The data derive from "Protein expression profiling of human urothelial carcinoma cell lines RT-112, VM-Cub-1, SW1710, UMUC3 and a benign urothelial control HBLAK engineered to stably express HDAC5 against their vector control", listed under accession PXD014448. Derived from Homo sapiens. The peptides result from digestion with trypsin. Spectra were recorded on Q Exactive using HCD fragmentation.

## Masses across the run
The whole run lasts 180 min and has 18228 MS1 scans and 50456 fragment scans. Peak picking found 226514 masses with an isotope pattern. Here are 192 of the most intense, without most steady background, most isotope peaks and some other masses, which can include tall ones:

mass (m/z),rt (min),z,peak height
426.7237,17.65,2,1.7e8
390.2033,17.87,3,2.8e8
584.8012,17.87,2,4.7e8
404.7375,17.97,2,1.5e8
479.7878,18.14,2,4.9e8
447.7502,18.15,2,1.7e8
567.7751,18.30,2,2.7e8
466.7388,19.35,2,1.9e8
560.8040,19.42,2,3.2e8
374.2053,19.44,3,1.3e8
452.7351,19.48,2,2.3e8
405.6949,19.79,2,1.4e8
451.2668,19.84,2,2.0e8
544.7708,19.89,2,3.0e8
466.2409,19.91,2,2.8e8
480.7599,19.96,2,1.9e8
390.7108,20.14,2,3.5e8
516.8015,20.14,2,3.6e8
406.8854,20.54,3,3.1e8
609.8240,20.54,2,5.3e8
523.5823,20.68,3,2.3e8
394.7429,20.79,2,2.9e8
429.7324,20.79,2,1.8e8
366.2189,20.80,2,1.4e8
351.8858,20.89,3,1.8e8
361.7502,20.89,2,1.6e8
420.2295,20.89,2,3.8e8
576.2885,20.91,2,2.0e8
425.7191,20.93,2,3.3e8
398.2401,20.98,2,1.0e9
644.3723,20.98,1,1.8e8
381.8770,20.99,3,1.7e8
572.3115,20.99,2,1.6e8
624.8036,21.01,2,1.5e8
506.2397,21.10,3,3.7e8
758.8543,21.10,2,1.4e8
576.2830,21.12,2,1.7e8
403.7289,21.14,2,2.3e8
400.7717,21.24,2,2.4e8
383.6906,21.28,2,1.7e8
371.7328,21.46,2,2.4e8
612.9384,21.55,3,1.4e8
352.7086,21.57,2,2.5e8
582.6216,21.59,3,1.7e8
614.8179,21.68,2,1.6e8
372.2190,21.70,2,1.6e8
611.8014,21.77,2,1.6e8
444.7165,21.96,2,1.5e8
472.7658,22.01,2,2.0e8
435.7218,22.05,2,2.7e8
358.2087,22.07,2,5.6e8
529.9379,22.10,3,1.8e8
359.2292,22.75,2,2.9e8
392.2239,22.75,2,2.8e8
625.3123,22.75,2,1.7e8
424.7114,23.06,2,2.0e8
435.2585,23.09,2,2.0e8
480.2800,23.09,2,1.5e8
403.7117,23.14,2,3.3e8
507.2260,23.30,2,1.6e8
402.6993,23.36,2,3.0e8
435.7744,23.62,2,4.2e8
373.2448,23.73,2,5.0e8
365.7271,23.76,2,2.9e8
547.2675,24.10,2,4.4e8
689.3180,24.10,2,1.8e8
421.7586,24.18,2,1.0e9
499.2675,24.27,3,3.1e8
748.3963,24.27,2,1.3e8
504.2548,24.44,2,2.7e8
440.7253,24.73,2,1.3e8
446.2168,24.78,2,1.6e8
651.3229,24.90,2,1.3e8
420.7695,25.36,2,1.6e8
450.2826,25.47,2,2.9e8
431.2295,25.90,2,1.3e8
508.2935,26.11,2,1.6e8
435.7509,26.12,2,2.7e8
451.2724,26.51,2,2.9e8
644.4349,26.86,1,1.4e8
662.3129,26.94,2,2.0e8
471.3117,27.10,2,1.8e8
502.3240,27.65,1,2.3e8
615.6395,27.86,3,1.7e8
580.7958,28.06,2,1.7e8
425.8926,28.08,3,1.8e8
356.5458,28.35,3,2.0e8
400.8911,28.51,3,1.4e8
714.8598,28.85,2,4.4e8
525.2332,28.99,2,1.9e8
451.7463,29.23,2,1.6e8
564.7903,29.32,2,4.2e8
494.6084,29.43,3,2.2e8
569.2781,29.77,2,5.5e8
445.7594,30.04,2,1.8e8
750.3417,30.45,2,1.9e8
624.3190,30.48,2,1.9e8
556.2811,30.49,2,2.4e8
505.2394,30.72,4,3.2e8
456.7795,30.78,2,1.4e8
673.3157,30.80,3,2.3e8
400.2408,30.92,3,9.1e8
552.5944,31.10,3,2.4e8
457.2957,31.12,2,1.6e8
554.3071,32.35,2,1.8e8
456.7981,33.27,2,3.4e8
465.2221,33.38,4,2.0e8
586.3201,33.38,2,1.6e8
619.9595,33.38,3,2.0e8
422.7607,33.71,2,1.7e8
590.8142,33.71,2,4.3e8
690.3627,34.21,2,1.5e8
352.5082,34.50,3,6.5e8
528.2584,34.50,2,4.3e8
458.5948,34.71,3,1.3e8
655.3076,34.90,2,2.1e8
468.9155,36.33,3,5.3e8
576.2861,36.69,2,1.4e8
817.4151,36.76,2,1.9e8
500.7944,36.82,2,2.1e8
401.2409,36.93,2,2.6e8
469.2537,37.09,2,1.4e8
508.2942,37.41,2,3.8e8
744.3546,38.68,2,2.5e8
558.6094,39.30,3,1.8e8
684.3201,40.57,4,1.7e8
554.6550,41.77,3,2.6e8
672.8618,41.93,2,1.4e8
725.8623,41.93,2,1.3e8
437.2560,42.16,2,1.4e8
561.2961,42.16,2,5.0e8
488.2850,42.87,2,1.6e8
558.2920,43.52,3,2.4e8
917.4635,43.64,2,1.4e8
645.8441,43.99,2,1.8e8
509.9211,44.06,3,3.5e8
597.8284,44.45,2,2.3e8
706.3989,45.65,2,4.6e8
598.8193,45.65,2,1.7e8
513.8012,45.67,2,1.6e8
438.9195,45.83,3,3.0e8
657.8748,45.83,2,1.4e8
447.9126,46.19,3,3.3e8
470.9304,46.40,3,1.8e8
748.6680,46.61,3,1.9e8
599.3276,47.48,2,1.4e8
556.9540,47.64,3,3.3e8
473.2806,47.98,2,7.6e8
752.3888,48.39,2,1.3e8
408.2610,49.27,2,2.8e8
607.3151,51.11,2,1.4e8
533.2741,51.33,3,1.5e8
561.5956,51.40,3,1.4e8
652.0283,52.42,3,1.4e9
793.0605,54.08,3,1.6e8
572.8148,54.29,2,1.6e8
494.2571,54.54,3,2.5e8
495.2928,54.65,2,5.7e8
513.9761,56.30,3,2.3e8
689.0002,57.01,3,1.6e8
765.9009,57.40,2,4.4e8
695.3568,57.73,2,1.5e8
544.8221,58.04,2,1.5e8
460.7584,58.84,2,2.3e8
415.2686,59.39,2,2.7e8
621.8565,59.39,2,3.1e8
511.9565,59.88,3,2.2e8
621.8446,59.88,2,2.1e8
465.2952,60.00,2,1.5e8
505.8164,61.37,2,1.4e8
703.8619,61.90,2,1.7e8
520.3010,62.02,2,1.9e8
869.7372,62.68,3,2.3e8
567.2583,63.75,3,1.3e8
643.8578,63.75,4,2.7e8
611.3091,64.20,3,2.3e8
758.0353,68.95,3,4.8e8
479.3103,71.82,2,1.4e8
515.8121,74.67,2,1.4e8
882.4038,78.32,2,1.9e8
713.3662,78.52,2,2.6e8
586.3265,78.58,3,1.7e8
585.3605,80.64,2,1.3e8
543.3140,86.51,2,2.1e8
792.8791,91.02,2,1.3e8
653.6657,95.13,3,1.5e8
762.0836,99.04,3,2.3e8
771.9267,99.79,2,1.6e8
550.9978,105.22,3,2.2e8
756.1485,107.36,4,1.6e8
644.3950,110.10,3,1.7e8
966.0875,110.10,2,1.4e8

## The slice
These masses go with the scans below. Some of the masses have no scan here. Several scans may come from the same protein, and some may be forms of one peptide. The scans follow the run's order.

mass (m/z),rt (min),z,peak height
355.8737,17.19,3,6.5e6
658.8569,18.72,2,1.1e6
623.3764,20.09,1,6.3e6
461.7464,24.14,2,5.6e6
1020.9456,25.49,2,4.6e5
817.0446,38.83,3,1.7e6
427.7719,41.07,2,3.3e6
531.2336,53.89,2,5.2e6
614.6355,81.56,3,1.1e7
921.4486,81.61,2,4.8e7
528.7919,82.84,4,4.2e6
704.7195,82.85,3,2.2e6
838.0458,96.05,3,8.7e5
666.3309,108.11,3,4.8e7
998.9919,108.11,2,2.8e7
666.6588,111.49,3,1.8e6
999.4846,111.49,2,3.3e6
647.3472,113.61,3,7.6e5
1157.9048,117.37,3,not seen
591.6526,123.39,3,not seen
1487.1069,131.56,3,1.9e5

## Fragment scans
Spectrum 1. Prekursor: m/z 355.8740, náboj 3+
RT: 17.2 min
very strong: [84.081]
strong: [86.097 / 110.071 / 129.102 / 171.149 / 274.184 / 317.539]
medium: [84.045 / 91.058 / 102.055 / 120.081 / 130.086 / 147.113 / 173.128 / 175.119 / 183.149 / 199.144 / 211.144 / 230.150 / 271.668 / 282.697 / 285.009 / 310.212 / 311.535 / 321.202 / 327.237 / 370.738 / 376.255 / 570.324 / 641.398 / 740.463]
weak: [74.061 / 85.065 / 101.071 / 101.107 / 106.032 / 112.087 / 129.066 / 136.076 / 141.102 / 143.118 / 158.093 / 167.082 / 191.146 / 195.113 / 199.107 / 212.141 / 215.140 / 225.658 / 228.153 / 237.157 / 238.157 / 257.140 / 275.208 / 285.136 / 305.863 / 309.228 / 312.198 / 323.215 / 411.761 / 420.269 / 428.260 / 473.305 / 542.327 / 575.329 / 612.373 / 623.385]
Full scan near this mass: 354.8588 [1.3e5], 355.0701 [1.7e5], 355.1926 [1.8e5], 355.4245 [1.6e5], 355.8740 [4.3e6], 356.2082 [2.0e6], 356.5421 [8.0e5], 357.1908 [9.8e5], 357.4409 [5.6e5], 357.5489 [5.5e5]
Fragment ions: immonium K-NH3 84.081, y1-H2O 129.102, immonium L/I 86.097, immonium Q-NH3 84.045, y1 147.113, y1-NH3 130.086, y6 2+ 271.668, y6 542.327, immonium K 101.107, y1 2+ 74.061, immonium Q 101.071, a2 143.118
Best match: GLPGAQGAPGLK
Conf.: 40%
Close rivals: n/a

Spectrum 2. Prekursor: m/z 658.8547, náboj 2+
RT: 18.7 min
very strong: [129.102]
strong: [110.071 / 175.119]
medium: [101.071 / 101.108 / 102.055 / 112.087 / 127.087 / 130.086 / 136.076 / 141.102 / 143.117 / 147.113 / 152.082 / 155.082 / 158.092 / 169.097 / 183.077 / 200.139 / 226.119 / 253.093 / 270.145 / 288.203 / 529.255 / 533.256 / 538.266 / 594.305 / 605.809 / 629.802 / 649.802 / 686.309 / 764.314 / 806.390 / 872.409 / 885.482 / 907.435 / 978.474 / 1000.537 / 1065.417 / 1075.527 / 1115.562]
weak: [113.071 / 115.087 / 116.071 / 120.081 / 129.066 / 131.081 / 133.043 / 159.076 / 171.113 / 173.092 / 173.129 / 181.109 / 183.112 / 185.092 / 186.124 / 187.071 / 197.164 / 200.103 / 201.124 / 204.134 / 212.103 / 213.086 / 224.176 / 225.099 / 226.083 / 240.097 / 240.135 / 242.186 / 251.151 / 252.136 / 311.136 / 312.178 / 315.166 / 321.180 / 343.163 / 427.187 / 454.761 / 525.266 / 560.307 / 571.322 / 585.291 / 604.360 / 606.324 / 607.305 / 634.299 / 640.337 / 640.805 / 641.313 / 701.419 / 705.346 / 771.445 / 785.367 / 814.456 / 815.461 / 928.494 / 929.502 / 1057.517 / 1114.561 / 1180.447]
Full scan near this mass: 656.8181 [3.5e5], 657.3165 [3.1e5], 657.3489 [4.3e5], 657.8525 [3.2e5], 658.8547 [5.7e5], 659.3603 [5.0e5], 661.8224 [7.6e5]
Fragment ions: y1-H2O 129.102, y5 533.256, y11 1075.527, y1 147.113, y9 907.435, y11 2+ 538.266, y8 806.390, y1-NH3 130.086, y10 978.474, a1 101.108, b2 242.186, y6 634.299, y3 321.180, y7 705.346, b2-H2O 224.176, y11-H2O 1057.517
Best match: KLPATTATPDSSK
Conf.: 99%
Close rivals: n/a

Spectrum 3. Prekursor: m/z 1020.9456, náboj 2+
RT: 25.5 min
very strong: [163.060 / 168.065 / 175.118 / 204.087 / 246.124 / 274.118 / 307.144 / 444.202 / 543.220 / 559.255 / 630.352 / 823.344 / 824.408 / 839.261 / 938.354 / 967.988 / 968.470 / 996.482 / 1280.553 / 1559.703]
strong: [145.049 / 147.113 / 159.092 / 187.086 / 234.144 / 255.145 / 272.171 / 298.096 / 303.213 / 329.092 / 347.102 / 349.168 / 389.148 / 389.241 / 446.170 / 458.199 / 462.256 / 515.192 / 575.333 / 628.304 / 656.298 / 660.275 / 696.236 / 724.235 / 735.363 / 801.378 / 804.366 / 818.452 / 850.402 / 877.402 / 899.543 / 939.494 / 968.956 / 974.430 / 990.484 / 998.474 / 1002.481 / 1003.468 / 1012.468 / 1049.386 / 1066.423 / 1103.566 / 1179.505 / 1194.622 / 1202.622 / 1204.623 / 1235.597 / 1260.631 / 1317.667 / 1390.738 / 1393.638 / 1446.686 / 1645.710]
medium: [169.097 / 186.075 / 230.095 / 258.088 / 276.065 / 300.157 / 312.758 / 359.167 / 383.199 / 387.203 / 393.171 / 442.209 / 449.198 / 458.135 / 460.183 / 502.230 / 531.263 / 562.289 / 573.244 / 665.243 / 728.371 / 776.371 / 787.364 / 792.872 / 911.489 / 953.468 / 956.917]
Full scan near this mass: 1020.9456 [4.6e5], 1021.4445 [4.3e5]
Fragment ions: b7 839.261, y11 1317.667, y9 1103.566, y2 303.213, y8 990.484, y10 1202.622, y1 147.113, b6 724.235, y7 877.402, b3 329.092, a6 696.236, b4 458.135
Best match: C(+57.02)GQ(-17.03)EEHDVLLSNEEDRK
Conf.: 40%
Close rivals: n/a

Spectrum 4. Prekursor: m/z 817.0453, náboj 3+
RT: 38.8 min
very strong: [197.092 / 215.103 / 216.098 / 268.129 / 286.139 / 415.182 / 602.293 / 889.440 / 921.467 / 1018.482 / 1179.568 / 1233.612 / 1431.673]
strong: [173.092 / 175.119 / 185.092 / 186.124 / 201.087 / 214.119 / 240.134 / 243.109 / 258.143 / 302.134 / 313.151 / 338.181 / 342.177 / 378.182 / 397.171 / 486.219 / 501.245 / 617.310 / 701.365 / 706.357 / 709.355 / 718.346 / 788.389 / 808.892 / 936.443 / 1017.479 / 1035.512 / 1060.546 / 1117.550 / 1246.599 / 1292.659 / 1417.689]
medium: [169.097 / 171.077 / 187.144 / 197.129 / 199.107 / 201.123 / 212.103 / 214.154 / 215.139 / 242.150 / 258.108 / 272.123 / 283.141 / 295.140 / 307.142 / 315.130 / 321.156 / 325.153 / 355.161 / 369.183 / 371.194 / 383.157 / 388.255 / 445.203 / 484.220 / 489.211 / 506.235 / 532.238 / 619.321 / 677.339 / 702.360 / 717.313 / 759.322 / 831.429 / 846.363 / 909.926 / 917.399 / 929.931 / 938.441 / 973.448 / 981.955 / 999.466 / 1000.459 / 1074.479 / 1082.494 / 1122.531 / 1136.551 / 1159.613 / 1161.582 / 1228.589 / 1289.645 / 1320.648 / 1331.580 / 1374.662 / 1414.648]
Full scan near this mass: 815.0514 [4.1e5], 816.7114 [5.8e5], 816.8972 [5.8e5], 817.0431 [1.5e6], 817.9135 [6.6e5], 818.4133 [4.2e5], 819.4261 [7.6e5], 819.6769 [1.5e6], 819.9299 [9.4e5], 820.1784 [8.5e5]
Fragment ions: -
Best match: unassigned

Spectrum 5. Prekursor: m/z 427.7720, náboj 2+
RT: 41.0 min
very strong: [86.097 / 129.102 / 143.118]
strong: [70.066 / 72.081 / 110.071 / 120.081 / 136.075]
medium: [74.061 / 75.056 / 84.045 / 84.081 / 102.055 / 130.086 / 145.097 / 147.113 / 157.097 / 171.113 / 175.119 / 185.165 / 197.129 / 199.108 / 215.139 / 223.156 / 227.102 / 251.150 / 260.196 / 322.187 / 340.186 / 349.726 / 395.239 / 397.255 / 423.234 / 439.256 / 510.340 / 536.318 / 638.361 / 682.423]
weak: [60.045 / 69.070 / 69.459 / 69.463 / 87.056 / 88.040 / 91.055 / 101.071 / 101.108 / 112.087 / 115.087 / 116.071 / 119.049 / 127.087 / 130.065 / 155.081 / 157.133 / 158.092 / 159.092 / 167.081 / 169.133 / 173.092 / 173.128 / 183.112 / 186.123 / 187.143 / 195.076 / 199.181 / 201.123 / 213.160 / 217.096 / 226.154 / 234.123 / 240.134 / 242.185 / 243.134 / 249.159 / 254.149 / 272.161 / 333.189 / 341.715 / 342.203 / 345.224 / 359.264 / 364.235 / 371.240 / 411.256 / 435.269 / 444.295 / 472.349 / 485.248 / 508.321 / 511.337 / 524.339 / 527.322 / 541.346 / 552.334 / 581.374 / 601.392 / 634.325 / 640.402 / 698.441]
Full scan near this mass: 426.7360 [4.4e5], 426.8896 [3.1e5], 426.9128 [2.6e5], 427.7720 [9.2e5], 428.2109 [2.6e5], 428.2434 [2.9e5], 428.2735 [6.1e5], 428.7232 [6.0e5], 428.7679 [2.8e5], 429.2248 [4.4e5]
Fragment ions: immonium L/I 86.097, a2 129.102, immonium P 70.066, immonium V 72.081, immonium K-NH3 84.081, y1 147.113, int. PEL 340.186, y1-NH3 130.086, y6 2+ 349.726, y2 260.196, immonium E-H2O 84.045, immonium E 102.055, b2 157.097, int. VPEL 439.256, y6 698.441, b3 254.149, y4 472.349, y5 601.392, y2-H2O 242.185, int. ELV 342.203, y3 359.264, a3 226.154, immonium K 101.108
Best match: GVPELVLK
Conf.: 99%
Close rivals: n/a

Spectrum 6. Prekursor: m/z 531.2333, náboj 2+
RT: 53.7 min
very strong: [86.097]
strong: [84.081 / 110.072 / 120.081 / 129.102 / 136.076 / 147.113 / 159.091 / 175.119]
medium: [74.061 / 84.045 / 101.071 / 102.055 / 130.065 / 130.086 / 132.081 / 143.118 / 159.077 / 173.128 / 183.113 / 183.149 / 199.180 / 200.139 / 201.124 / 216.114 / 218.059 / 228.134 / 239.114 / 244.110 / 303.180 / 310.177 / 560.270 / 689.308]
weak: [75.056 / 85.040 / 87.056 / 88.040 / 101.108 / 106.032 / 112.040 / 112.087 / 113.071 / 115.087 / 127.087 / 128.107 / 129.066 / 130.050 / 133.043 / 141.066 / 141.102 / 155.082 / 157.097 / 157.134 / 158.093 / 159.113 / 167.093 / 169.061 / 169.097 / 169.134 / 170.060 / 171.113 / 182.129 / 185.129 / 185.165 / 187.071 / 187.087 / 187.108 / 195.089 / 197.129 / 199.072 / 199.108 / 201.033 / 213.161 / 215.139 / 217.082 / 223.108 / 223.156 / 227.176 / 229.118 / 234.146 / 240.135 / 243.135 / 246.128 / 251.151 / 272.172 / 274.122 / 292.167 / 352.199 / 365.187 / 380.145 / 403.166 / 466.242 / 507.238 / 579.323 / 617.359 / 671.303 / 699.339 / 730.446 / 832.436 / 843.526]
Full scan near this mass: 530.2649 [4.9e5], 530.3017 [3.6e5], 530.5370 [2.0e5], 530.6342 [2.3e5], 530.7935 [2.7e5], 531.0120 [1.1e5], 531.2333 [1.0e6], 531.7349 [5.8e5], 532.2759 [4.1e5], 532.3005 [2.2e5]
Fragment ions: y1-H2O 129.102, immonium W 159.091, immonium K-NH3 84.081, immonium Y 136.076, y1 147.113, a1 102.055, immonium E-H2O 84.045, y1-NH3 130.086, y2 310.177, y5 689.308, a2 159.077, y4 560.270, b1 130.050, b2-H2O 169.061, y5-H2O 671.303, immonium K 101.108, b2 187.071, y2-H2O 292.167
Best match: (+42.01)-SGWESYYK
Conf.: 99%
Close rivals: n/a

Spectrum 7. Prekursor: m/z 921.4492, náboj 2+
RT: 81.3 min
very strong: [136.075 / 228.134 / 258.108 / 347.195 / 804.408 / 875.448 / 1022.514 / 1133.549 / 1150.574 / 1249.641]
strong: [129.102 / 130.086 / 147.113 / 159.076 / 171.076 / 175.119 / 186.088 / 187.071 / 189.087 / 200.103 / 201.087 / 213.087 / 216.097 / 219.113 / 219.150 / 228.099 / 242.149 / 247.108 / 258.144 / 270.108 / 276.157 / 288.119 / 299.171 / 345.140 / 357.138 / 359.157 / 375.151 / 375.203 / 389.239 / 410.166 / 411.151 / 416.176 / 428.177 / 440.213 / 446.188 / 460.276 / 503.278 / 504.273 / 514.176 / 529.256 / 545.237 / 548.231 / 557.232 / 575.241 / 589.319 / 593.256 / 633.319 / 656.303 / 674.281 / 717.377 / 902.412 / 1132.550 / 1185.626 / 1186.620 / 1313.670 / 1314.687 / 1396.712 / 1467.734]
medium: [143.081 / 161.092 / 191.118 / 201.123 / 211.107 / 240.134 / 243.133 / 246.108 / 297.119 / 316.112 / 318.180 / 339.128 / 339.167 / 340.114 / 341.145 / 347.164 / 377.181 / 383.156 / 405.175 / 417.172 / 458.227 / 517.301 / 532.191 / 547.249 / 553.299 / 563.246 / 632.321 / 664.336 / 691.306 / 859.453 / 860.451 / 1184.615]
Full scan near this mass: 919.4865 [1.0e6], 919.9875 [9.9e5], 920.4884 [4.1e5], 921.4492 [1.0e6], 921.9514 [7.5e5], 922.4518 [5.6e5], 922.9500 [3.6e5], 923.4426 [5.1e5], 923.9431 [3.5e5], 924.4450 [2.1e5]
Fragment ions: int. QE 258.108, int. VQ 228.134, y9 1022.514, y8 875.448, y10 1150.574, y7 804.408, y11 1249.641, y3 347.195, y10-NH3 1133.549, int. GE 187.071, b3-H2O 228.099, y4 460.276, y1 147.113, y1-H2O 129.102, int. EA 201.087, b5-H2O 428.177, y2-H2O 258.144, b2 189.087, b4 375.151, y12 1396.712, y5 589.319, b2-H2O 171.076, b5 446.188, int. ASQE 416.176, b6-H2O 575.241, int. TG 159.076, y2 276.157, b4-H2O 357.138, int. SQ 216.097, y1-NH3 130.086, y6 717.377, int. AF 219.113, int. FVQ 375.203, int. SQE 345.140, y13 1467.734, int. TGE-H2O 270.108, int. TGE 288.119, int. TGEA 359.157, b6 593.256, int. SQEI 458.227, int. GEAF 405.175, a2 161.092, int. AF-CO 191.118, int. EI 243.133, b3 246.108, int. AFV 318.180
Best match: STGEAFVQFASQEIAEK
Conf.: 99%
Close rivals: n/a

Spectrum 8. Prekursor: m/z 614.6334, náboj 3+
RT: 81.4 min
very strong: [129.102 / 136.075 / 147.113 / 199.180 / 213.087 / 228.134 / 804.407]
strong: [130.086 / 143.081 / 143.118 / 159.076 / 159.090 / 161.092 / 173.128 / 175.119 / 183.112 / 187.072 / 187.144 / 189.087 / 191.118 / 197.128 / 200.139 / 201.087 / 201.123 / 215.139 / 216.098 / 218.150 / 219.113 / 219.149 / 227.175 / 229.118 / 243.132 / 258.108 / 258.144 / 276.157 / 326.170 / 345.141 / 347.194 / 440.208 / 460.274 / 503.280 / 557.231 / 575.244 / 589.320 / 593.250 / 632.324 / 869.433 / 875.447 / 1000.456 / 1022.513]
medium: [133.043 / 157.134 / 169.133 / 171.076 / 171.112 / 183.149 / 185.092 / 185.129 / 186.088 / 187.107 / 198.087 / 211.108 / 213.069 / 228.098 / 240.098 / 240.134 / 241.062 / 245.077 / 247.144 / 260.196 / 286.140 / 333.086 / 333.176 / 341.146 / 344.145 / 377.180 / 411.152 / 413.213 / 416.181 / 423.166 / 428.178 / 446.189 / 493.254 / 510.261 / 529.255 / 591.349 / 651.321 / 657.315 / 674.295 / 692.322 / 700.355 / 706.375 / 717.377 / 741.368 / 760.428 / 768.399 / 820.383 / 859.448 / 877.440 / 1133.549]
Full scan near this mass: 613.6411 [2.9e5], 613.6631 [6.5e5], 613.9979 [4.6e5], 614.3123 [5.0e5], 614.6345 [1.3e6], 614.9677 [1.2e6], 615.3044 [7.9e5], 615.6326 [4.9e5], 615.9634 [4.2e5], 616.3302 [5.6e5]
The same neutral mass as scan 7, in a different charge state and at about the same time. Shared peaks include scan 7's y2, y3, y4, y5, y6, y7, y8 and y9.
Fragment ions: y1-H2O 129.102, y1 147.113, y7 804.407, y3 347.194, int. GEA 258.108, y8 875.447, y9 1022.513, y1-NH3 130.086, b2 189.087, int. SQE 345.141, y4 460.274, a2 161.092, y2-H2O 258.144, y5 589.320, b6 593.250, b6-H2O 575.244, y2 276.157, b2-H2O 171.076, b7 692.322, b5-H2O 428.178, b5 446.189, y6 717.377, y10-NH3 1133.549, b3-H2O 228.098, int. GEA-H2O 240.098, b8 820.383, y6-NH3 700.355
Best match: STGEAFVQFASQEIAEK
Conf.: 99%
Close rivals: n/a
Probable co-eluting peptide: VQANLGAPDINIEGLDAK (3+, m/z 613.33): y2 218.150, b2 228.134, y3 333.176, b4 413.213, y5 503.280, y6 632.324, y8 859.448

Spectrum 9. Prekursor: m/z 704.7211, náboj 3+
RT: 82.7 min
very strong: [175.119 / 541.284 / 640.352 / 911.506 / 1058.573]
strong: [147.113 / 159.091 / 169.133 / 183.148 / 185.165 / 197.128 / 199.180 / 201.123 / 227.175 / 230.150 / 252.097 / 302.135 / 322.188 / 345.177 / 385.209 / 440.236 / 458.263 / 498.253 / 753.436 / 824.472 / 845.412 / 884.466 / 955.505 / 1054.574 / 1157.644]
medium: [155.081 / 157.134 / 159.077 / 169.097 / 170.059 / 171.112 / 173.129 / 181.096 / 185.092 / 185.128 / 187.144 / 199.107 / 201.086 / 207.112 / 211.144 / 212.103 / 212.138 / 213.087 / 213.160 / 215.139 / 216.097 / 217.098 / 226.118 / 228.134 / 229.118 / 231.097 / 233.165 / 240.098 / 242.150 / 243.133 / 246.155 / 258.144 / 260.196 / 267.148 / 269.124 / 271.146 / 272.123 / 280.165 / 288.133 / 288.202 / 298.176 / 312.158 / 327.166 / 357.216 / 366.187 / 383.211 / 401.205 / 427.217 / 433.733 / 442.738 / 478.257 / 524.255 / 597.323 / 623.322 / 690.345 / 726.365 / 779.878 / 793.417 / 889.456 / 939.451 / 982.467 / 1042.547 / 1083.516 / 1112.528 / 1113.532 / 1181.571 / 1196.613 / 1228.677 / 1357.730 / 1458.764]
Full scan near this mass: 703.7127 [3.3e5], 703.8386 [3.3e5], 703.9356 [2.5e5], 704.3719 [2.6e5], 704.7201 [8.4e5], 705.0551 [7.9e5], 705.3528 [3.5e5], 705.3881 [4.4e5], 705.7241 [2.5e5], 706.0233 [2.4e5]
Fragment ions: y5 541.284, y10 1058.573, y6 640.352, y9 911.506, y1 175.119, y7 753.436, y4 440.236, y8 824.472, int. PV-CO 169.133, b9 955.505, int. VT 201.123, int. PV 197.128, int. PVTEA 498.253, int. LV-CO 185.165, b4 458.263, y11 1157.644, b10 1054.574, b3 345.177, b2 230.150, b8 884.466, int. TEA 302.135, int. LP-CO 183.148, y12 1228.677, int. VT-CO 173.129, int. PVTEAV 597.323, b9 2+ 478.257, int. PVT 298.176, int. PVT-H2O 280.165, int. PVTE 427.217, b8 2+ 442.738, y14 1458.764, int. LV 213.160, int. TE 231.097, int. LP 211.144, b3-H2O 327.166, int. EA 201.086, y5-NH3 524.255, int. AL 185.128, int. AV 171.112, y2 246.155, int. TE-H2O 213.087, y5 2+ 271.146, int. DL 229.118, b2-H2O 212.138, y13 1357.730, int. AL-CO 157.134, int. SA 159.077, y3-NH3 366.187, y6-NH3 623.322, b8-H2O 2+ 433.733, int. VTG 258.144, y3 383.211, int. KDL 357.216, int. VTEA 401.205
Best match: TKDLPVTEAVFSALVTGHAR
Conf.: 99%
Close rivals: n/a

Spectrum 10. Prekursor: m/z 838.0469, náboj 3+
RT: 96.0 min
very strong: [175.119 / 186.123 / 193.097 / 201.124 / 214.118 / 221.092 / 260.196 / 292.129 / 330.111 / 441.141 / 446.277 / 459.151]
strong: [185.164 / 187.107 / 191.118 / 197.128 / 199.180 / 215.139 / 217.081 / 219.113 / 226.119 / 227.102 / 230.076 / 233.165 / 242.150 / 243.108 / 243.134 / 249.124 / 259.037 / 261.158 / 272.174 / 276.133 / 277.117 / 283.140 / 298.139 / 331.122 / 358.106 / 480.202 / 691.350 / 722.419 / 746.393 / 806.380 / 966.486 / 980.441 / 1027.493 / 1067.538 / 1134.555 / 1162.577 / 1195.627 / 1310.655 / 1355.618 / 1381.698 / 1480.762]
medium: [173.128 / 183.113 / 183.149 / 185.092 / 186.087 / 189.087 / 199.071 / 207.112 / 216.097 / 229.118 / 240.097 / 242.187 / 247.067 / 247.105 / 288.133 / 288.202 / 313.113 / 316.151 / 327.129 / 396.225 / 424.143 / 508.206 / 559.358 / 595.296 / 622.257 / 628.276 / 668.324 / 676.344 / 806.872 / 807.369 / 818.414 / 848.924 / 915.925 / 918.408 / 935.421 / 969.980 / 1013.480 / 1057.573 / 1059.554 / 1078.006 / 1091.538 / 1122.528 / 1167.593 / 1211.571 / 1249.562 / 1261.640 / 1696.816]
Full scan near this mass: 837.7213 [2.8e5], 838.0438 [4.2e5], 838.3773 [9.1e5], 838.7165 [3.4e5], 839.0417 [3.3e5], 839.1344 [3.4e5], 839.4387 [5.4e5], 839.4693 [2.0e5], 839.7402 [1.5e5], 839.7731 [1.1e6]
Fragment ions: b4 459.151, y2 260.196, y3 446.277, a3 330.111, b4-H2O 441.141, y8 1067.538, b3 358.106, y5 722.419, y11 1381.698, y17 2+ 1027.493, y9 1195.627, y7 966.486, int. TDN 331.122, b2 259.037, y10 1310.655, int. DVT-H2O 298.139, y11 2+ 691.350, y12 1480.762, y14 2+ 848.924, y4 559.358, int. DVT 316.151, y16 2+ 969.980, y18 2+ 1078.006, y14 1696.816, int. TDN-H2O 313.113, y2-H2O 242.187
Best match: C(+39.99)DVTDNQSEVADKTEDYLWLK
Conf.: 75%
Close rivals: n/a

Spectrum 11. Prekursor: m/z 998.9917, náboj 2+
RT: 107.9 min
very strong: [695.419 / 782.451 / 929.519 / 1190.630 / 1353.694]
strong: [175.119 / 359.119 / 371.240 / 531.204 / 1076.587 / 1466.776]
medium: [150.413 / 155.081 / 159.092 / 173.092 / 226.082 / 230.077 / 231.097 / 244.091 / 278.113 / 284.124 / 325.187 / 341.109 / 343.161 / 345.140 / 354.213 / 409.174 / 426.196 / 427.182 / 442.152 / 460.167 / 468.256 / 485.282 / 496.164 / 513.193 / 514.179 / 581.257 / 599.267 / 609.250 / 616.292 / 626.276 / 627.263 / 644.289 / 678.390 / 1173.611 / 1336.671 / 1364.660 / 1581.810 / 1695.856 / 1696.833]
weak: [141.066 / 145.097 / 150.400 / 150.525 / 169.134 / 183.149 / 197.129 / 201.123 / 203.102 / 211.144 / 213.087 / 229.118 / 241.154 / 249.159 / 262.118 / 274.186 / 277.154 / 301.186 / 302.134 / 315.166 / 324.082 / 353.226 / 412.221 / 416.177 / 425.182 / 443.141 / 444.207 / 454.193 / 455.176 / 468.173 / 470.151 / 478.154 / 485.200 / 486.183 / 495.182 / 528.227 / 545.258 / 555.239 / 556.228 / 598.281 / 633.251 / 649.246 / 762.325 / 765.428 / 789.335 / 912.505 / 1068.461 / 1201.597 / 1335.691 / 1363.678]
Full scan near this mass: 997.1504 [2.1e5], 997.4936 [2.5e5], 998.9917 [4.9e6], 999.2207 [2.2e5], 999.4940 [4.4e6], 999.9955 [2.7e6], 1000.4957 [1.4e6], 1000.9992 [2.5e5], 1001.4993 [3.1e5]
Fragment ions: y11 1353.694, y10 1190.630, y6 695.419, y8 929.519, y7 782.451, y3 371.240, y9 1076.587, b5 531.204, y1 175.119, y12 1466.776, int. END 359.119, int. END-H2O 341.109, int. TEND 460.167, y4 485.282, b3-H2O 284.124, b5-H2O 513.193, int. NDI 343.161, y13 1581.810, y3-NH3 354.213, b2 173.092, b2-H2O 155.081, int. ND 230.077, y11-NH3 1336.671, b5-NH3 514.179, y4-NH3 468.256, int. EN-H2O 226.082, int. TE 231.097, y6-NH3 678.390, int. PLN 325.187, b6-H2O 626.276, y10-NH3 1173.611, int. TEN 345.140, y14 1695.856, b6-NH3 627.263, int. YN 278.113, int. EN 244.091, a6 616.292, b6 644.289, a2 145.097, y7-NH3 765.428, int. YNF 425.182, b3 302.134, int. TE-H2O 213.087, b4 416.177, int. PV 197.129, int. PL 211.144, int. DI-CO 201.123, int. DI 229.118, int. NF 262.118, int. IY 277.154, int. TE-CO 203.102, int. IY-CO 249.159, int. PV-CO 169.134, y11-H2O 1335.691, int. PL-CO 183.149, y2 274.186, int. SPLN 412.221, b9 1068.461, b7-H2O 789.335
Best match: ATENDIYNFFSPLNPVR
Conf.: 99%
Close rivals: n/a

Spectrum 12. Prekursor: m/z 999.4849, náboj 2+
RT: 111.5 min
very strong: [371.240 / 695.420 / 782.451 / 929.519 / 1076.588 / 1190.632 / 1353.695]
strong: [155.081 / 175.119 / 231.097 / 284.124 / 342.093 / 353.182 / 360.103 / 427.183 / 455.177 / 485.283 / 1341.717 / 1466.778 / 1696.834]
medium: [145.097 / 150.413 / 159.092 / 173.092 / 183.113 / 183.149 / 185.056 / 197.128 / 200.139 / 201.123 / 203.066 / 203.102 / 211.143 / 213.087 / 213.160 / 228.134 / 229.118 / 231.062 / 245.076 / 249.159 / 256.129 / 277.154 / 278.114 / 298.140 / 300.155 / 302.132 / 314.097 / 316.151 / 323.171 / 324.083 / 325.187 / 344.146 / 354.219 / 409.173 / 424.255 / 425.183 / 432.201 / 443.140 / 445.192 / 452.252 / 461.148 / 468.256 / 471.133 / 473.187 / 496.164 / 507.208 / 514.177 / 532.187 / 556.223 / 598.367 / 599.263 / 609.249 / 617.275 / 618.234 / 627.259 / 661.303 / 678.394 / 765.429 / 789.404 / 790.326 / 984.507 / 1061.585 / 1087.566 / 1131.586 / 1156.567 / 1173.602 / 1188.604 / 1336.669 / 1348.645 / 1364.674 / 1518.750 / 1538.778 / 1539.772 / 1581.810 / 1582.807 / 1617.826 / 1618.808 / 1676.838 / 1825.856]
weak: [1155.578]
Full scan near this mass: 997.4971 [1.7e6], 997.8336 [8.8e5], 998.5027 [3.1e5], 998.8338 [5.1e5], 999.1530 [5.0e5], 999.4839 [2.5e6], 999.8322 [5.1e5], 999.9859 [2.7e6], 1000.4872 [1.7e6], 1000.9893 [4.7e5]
Against scan 11, the neutral mass is about 0.99 Da heavier. Shared peaks include that scan's y6, y7, y8, y9, y10, y11, y12 and y13. Shifted by that mass: that scan's b5 to 532.187, y14 to 1696.834.
Fragment ions: y11 1353.695, y10 1190.632, y8 929.519, y6 695.420, y7 782.451, y9 1076.588, y3 371.240, y1 175.119, int. EN(+0.98)D-H2O 342.093, y12 1466.778, int. EN(+0.98)D 360.103, b2-H2O 155.081, b3-H2O 284.124, y4 485.283, y14 1696.834, int. TE 231.097, b2 173.092, int. PLN 325.187, b5-H2O 514.177, int. TE-H2O 213.087, b5 532.187, y4-NH3 468.256, int. TEN(+0.98)D 461.148, int. N(+0.98)DI 344.146, a2 145.097, y11-NH3 1336.669, y10-NH3 1173.602, b6-H2O 627.259, int. LN-CO 200.139, y13 M+1 1582.807, y6-NH3 678.394, int. YN 278.114, y13 1581.810, int. DI 229.118, int. DI-CO 201.123, int. N(+0.98)D 231.062, int. YNF 425.183, int. PV 197.128, y7-NH3 765.429, int. IY 277.154, int. LNPV 424.255, int. EN(+0.98) 245.076, int. IY-CO 249.159, int. LN 228.134, int. EN(+0.98)DI 473.187, int. TE-CO 203.102, int. PL 211.143, b3 302.132, int. N(+0.98)DIY 507.208, int. PL-CO 183.149, b7-H2O 790.326, int. N(+0.98)D-CO 203.066, y5 598.367
Best match: ATEN(+0.98)DIYNFFSPLNPVR
Conf.: 99%
Close rivals: n/a

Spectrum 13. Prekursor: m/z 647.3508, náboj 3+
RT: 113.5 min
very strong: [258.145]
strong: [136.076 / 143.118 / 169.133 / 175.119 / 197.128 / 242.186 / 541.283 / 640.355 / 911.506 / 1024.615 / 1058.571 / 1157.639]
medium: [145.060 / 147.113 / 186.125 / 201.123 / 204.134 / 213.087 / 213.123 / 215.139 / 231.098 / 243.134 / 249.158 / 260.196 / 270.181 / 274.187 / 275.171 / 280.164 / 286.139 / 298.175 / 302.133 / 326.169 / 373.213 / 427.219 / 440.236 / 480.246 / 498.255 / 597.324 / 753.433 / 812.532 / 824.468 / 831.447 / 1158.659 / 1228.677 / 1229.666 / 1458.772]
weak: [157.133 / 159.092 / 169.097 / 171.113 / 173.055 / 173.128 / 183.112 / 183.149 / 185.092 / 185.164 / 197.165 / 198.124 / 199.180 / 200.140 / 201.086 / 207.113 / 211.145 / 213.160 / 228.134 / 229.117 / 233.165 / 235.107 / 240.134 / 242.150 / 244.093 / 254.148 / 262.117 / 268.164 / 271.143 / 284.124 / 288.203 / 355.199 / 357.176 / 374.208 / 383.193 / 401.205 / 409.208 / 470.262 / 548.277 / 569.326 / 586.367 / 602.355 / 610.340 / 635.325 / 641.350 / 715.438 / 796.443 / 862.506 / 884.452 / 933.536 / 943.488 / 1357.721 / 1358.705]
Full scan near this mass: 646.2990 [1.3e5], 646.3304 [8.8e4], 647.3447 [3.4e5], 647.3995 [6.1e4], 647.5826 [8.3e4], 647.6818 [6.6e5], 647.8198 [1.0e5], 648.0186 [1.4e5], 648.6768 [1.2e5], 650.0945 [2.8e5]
Relative to scan 9, the neutral mass is about 172.11 Da lighter. The peaks in common include that scan's y7, y8, y9, y10, y11, y12, y13 and y14.
Fragment ions: a2 258.145, y10 1058.571, y9 911.506, y6 640.355, y5 541.283, y1 175.119, y11 1157.639, int. PVTEA 498.255, a1 145.060, y8 824.468, int. TEA 302.133, b2 286.139, int. PVT 298.175, int. PVTE 427.219, y12 1228.677, y7 753.433, y4 440.236, int. PVTEAV 597.324, y14 1458.772, int. PVT-H2O 280.164, b3 383.193, int. VTEA 401.205, b1 173.055, y13 1357.721, int. TEA-H2O 284.124, y5 2+ 271.143, a3 355.199
Best match: (+57.02)-DLPVTEAVFSALVTGHAR
Conf.: 80%
Close rivals: n/a

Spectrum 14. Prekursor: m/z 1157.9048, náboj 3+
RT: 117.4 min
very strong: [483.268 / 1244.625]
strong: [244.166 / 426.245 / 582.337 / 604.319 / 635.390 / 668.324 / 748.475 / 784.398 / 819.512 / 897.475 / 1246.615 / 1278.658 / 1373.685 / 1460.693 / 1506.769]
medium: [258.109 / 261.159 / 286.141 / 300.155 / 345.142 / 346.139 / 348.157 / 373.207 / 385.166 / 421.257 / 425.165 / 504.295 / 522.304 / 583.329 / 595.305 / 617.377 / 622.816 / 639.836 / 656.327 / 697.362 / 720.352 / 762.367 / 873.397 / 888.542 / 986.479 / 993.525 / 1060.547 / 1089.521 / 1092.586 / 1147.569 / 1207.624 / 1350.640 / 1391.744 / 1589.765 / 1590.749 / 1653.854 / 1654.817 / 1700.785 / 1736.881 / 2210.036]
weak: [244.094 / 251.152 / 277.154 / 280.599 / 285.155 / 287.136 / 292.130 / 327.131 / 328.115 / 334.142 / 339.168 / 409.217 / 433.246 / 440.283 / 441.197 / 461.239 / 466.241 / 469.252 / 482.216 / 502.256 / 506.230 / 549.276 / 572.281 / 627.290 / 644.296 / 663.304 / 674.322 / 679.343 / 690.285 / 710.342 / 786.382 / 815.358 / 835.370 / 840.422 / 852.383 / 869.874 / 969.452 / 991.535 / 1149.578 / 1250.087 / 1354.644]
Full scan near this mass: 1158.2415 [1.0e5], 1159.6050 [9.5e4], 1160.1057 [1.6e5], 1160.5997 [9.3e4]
Fragment ions: y12 1244.625, y5 483.268, y6 582.337, y8 784.398, b7 819.512, b6 748.475, y4 426.245, b5 635.390, b12 1278.658, y14 1460.693, b14 1506.769, y13 1373.685, y9 897.475, b11 2+ 604.319, b4 522.304, b13 1391.744, b5-H2O 617.377, b15 1653.854, y11 1147.569, y15 1589.765, b11-H2O 2+ 595.305, b11 1207.624, y7 697.362, int. PSY 348.157, y12 2+ 622.816, int. QES 345.142, b16-H2O 1736.881, b4-H2O 504.295, y10 1060.547, b12 2+ 639.836, b10 1092.586, int. QE 258.109, int. DAL 300.155, b3 421.257, b20-H2O 2210.036, b8-H2O 888.542, y16-NH3 1700.785, y7-H2O 679.343, int. PSYI 461.239, int. QES-H2O 327.131, y5-NH3 466.241, y4-NH3 409.217, y15-H2O 2+ 786.382, int. YI 277.154, int. LH 251.152
Best match: (+57.02)-ILHTLLASGEDALDFTQESEPSYISDVGPPGR
Conf.: 40%
Close rivals: ILH(+57.02)TLLASGEDALDFTQESEPSYISDVGPPGR 25%
The fragments leave the site open.

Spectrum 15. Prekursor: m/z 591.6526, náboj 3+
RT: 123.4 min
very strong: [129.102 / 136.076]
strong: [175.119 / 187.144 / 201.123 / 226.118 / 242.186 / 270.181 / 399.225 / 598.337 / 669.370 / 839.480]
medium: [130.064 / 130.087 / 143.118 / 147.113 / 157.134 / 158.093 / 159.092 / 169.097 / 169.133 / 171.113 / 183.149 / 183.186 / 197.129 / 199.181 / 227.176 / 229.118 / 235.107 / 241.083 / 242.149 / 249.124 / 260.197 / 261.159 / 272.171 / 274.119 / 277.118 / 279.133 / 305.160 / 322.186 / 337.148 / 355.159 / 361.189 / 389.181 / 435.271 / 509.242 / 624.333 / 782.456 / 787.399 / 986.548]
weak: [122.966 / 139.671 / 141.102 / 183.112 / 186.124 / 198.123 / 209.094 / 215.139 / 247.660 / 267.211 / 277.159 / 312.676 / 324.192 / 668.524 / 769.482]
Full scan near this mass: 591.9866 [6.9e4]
Fragment ions: immonium Y 136.076, a1 129.102, int. PQ 226.118, y1 175.119, y5 669.370, y7 839.480, b3 399.225, a2 242.186, y4 598.337, b2 270.181, int. EPQ-H2O 337.148, int. PQY 389.181, y3 435.271, int. GL-CO 143.118, y8 986.548, int. AY 235.107, y6 782.456, y1-NH3 158.093, b6 787.399, y2-NH3 305.160, int. GLA 242.149, int. GL 171.113, int. LF 261.159, b5 624.333, y2 322.186, int. EPQ 355.159, int. PQ-CO 198.123
Best match: (+57.02)-VIEPQYFGLAYLFR
Conf.: 70%
Close rivals: n/a

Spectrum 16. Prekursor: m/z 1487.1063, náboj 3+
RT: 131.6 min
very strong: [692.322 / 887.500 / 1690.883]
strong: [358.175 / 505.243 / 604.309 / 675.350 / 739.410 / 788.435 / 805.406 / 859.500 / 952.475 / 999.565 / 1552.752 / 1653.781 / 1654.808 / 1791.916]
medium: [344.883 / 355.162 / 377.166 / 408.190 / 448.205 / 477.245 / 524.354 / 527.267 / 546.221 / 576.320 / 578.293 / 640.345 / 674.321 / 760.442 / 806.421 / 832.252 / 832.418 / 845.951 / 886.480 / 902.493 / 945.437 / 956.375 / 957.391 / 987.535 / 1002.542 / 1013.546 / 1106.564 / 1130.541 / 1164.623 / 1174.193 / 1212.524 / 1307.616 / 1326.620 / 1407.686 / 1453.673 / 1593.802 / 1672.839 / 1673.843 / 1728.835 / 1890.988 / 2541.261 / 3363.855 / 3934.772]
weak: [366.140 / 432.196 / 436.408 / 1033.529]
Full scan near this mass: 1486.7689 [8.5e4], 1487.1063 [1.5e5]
Fragment ions: y6 692.322, y15 1690.883, int. PPYFV 604.309, int. PPYFVA 675.350, y8 952.475, int. PPYF 505.243, int. PPY 358.175, y7 805.406, y16 1791.916, y17 1890.988, int. PYF 408.190, int. PFADD 546.221, y4 448.205, y15-NH3 1673.843, int. PPGFQL 640.345, y10 1164.623, y14 1593.802, b8 902.493, y6-H2O 674.321, int. PQE 355.162, y3 377.166, int. PYFVA 578.293, y15 2+ 845.951, y9-H2O 1033.529
Best match: NIPPYFVALVPQEEELDDQKIQVTPPGFQLVFLPFADDK at M+2
Conf.: 30%
Close rivals: N(+0.98)IPPYFVALVPQEEELDDQKIQVTPPGFQLVFLPFADDK at M+1 30%; NIPPYFVALVPQ(+0.98)EEELDDQKIQVTPPGFQLVFLPFADDK at M+1 10%; NIPPYFVALVPQEEELDDQ(+0.98)KIQVTPPGFQLVFLPFADDK at M+1 10%
The extra dalton could be deamidation or an isotope peak.

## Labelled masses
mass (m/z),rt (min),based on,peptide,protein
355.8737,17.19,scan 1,GLPGAQGAPGLK (only a guess),"COL11A1, if the peptide is right"
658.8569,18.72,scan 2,KLPATTATPDSSK,SH3KBP1
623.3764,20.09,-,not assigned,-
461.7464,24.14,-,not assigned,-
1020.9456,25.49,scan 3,C(+57.02)GQ(-17.03)EEHDVLLSNEEDRK (only a guess),"TES, if the peptide is right"
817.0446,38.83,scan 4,not assigned,-
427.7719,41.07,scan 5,GVPELVLK,ITGA6
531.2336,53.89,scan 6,(+42.01)-SGWESYYK,XRCC6
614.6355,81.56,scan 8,STGEAFVQFASQEIAEK,HNRNPH1 (or a close relative)
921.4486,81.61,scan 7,STGEAFVQFASQEIAEK,HNRNPH1 (or a close relative)
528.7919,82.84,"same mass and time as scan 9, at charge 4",TKDLPVTEAVFSALVTGHAR,LRPPRC
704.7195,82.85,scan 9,TKDLPVTEAVFSALVTGHAR,LRPPRC
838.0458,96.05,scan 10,C(+39.99)DVTDNQSEVADKTEDYLWLK (uncertain),"NUP93, if the peptide is right"
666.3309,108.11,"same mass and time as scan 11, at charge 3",ATENDIYNFFSPLNPVR,HNRNPH1 (or a close relative)
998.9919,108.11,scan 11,ATENDIYNFFSPLNPVR,HNRNPH1 (or a close relative)
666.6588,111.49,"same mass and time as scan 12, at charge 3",ATEN(+0.98)DIYNFFSPLNPVR,HNRNPH1 (or a close relative)
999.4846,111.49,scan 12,ATEN(+0.98)DIYNFFSPLNPVR,HNRNPH1 (or a close relative)
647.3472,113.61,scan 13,(+57.02)-DLPVTEAVFSALVTGHAR (uncertain),"LRPPRC, if the peptide is right"
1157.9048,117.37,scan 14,(+57.02)-ILHTLLASGEDALDFTQESEPSYISDVGPPGR (only a guess),"NUP93, if the peptide is right"
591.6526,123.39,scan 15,(+57.02)-VIEPQYFGLAYLFR (uncertain),"LRPPRC, if the peptide is right"
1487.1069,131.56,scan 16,NIPPYFVALVPQEEELDDQKIQVTPPGFQLVFLPFADDK at M+2 (only a guess),"XRCC6, if the peptide is right"

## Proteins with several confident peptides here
- Scans 7, 8, 11 and 12: 2 peptides of Heterogeneous nuclear ribonucleoprotein H (HNRNPH1, P31943). These scans cover residues 151-167 and 300-316 of its 449 residues. Each could also come from a close relative.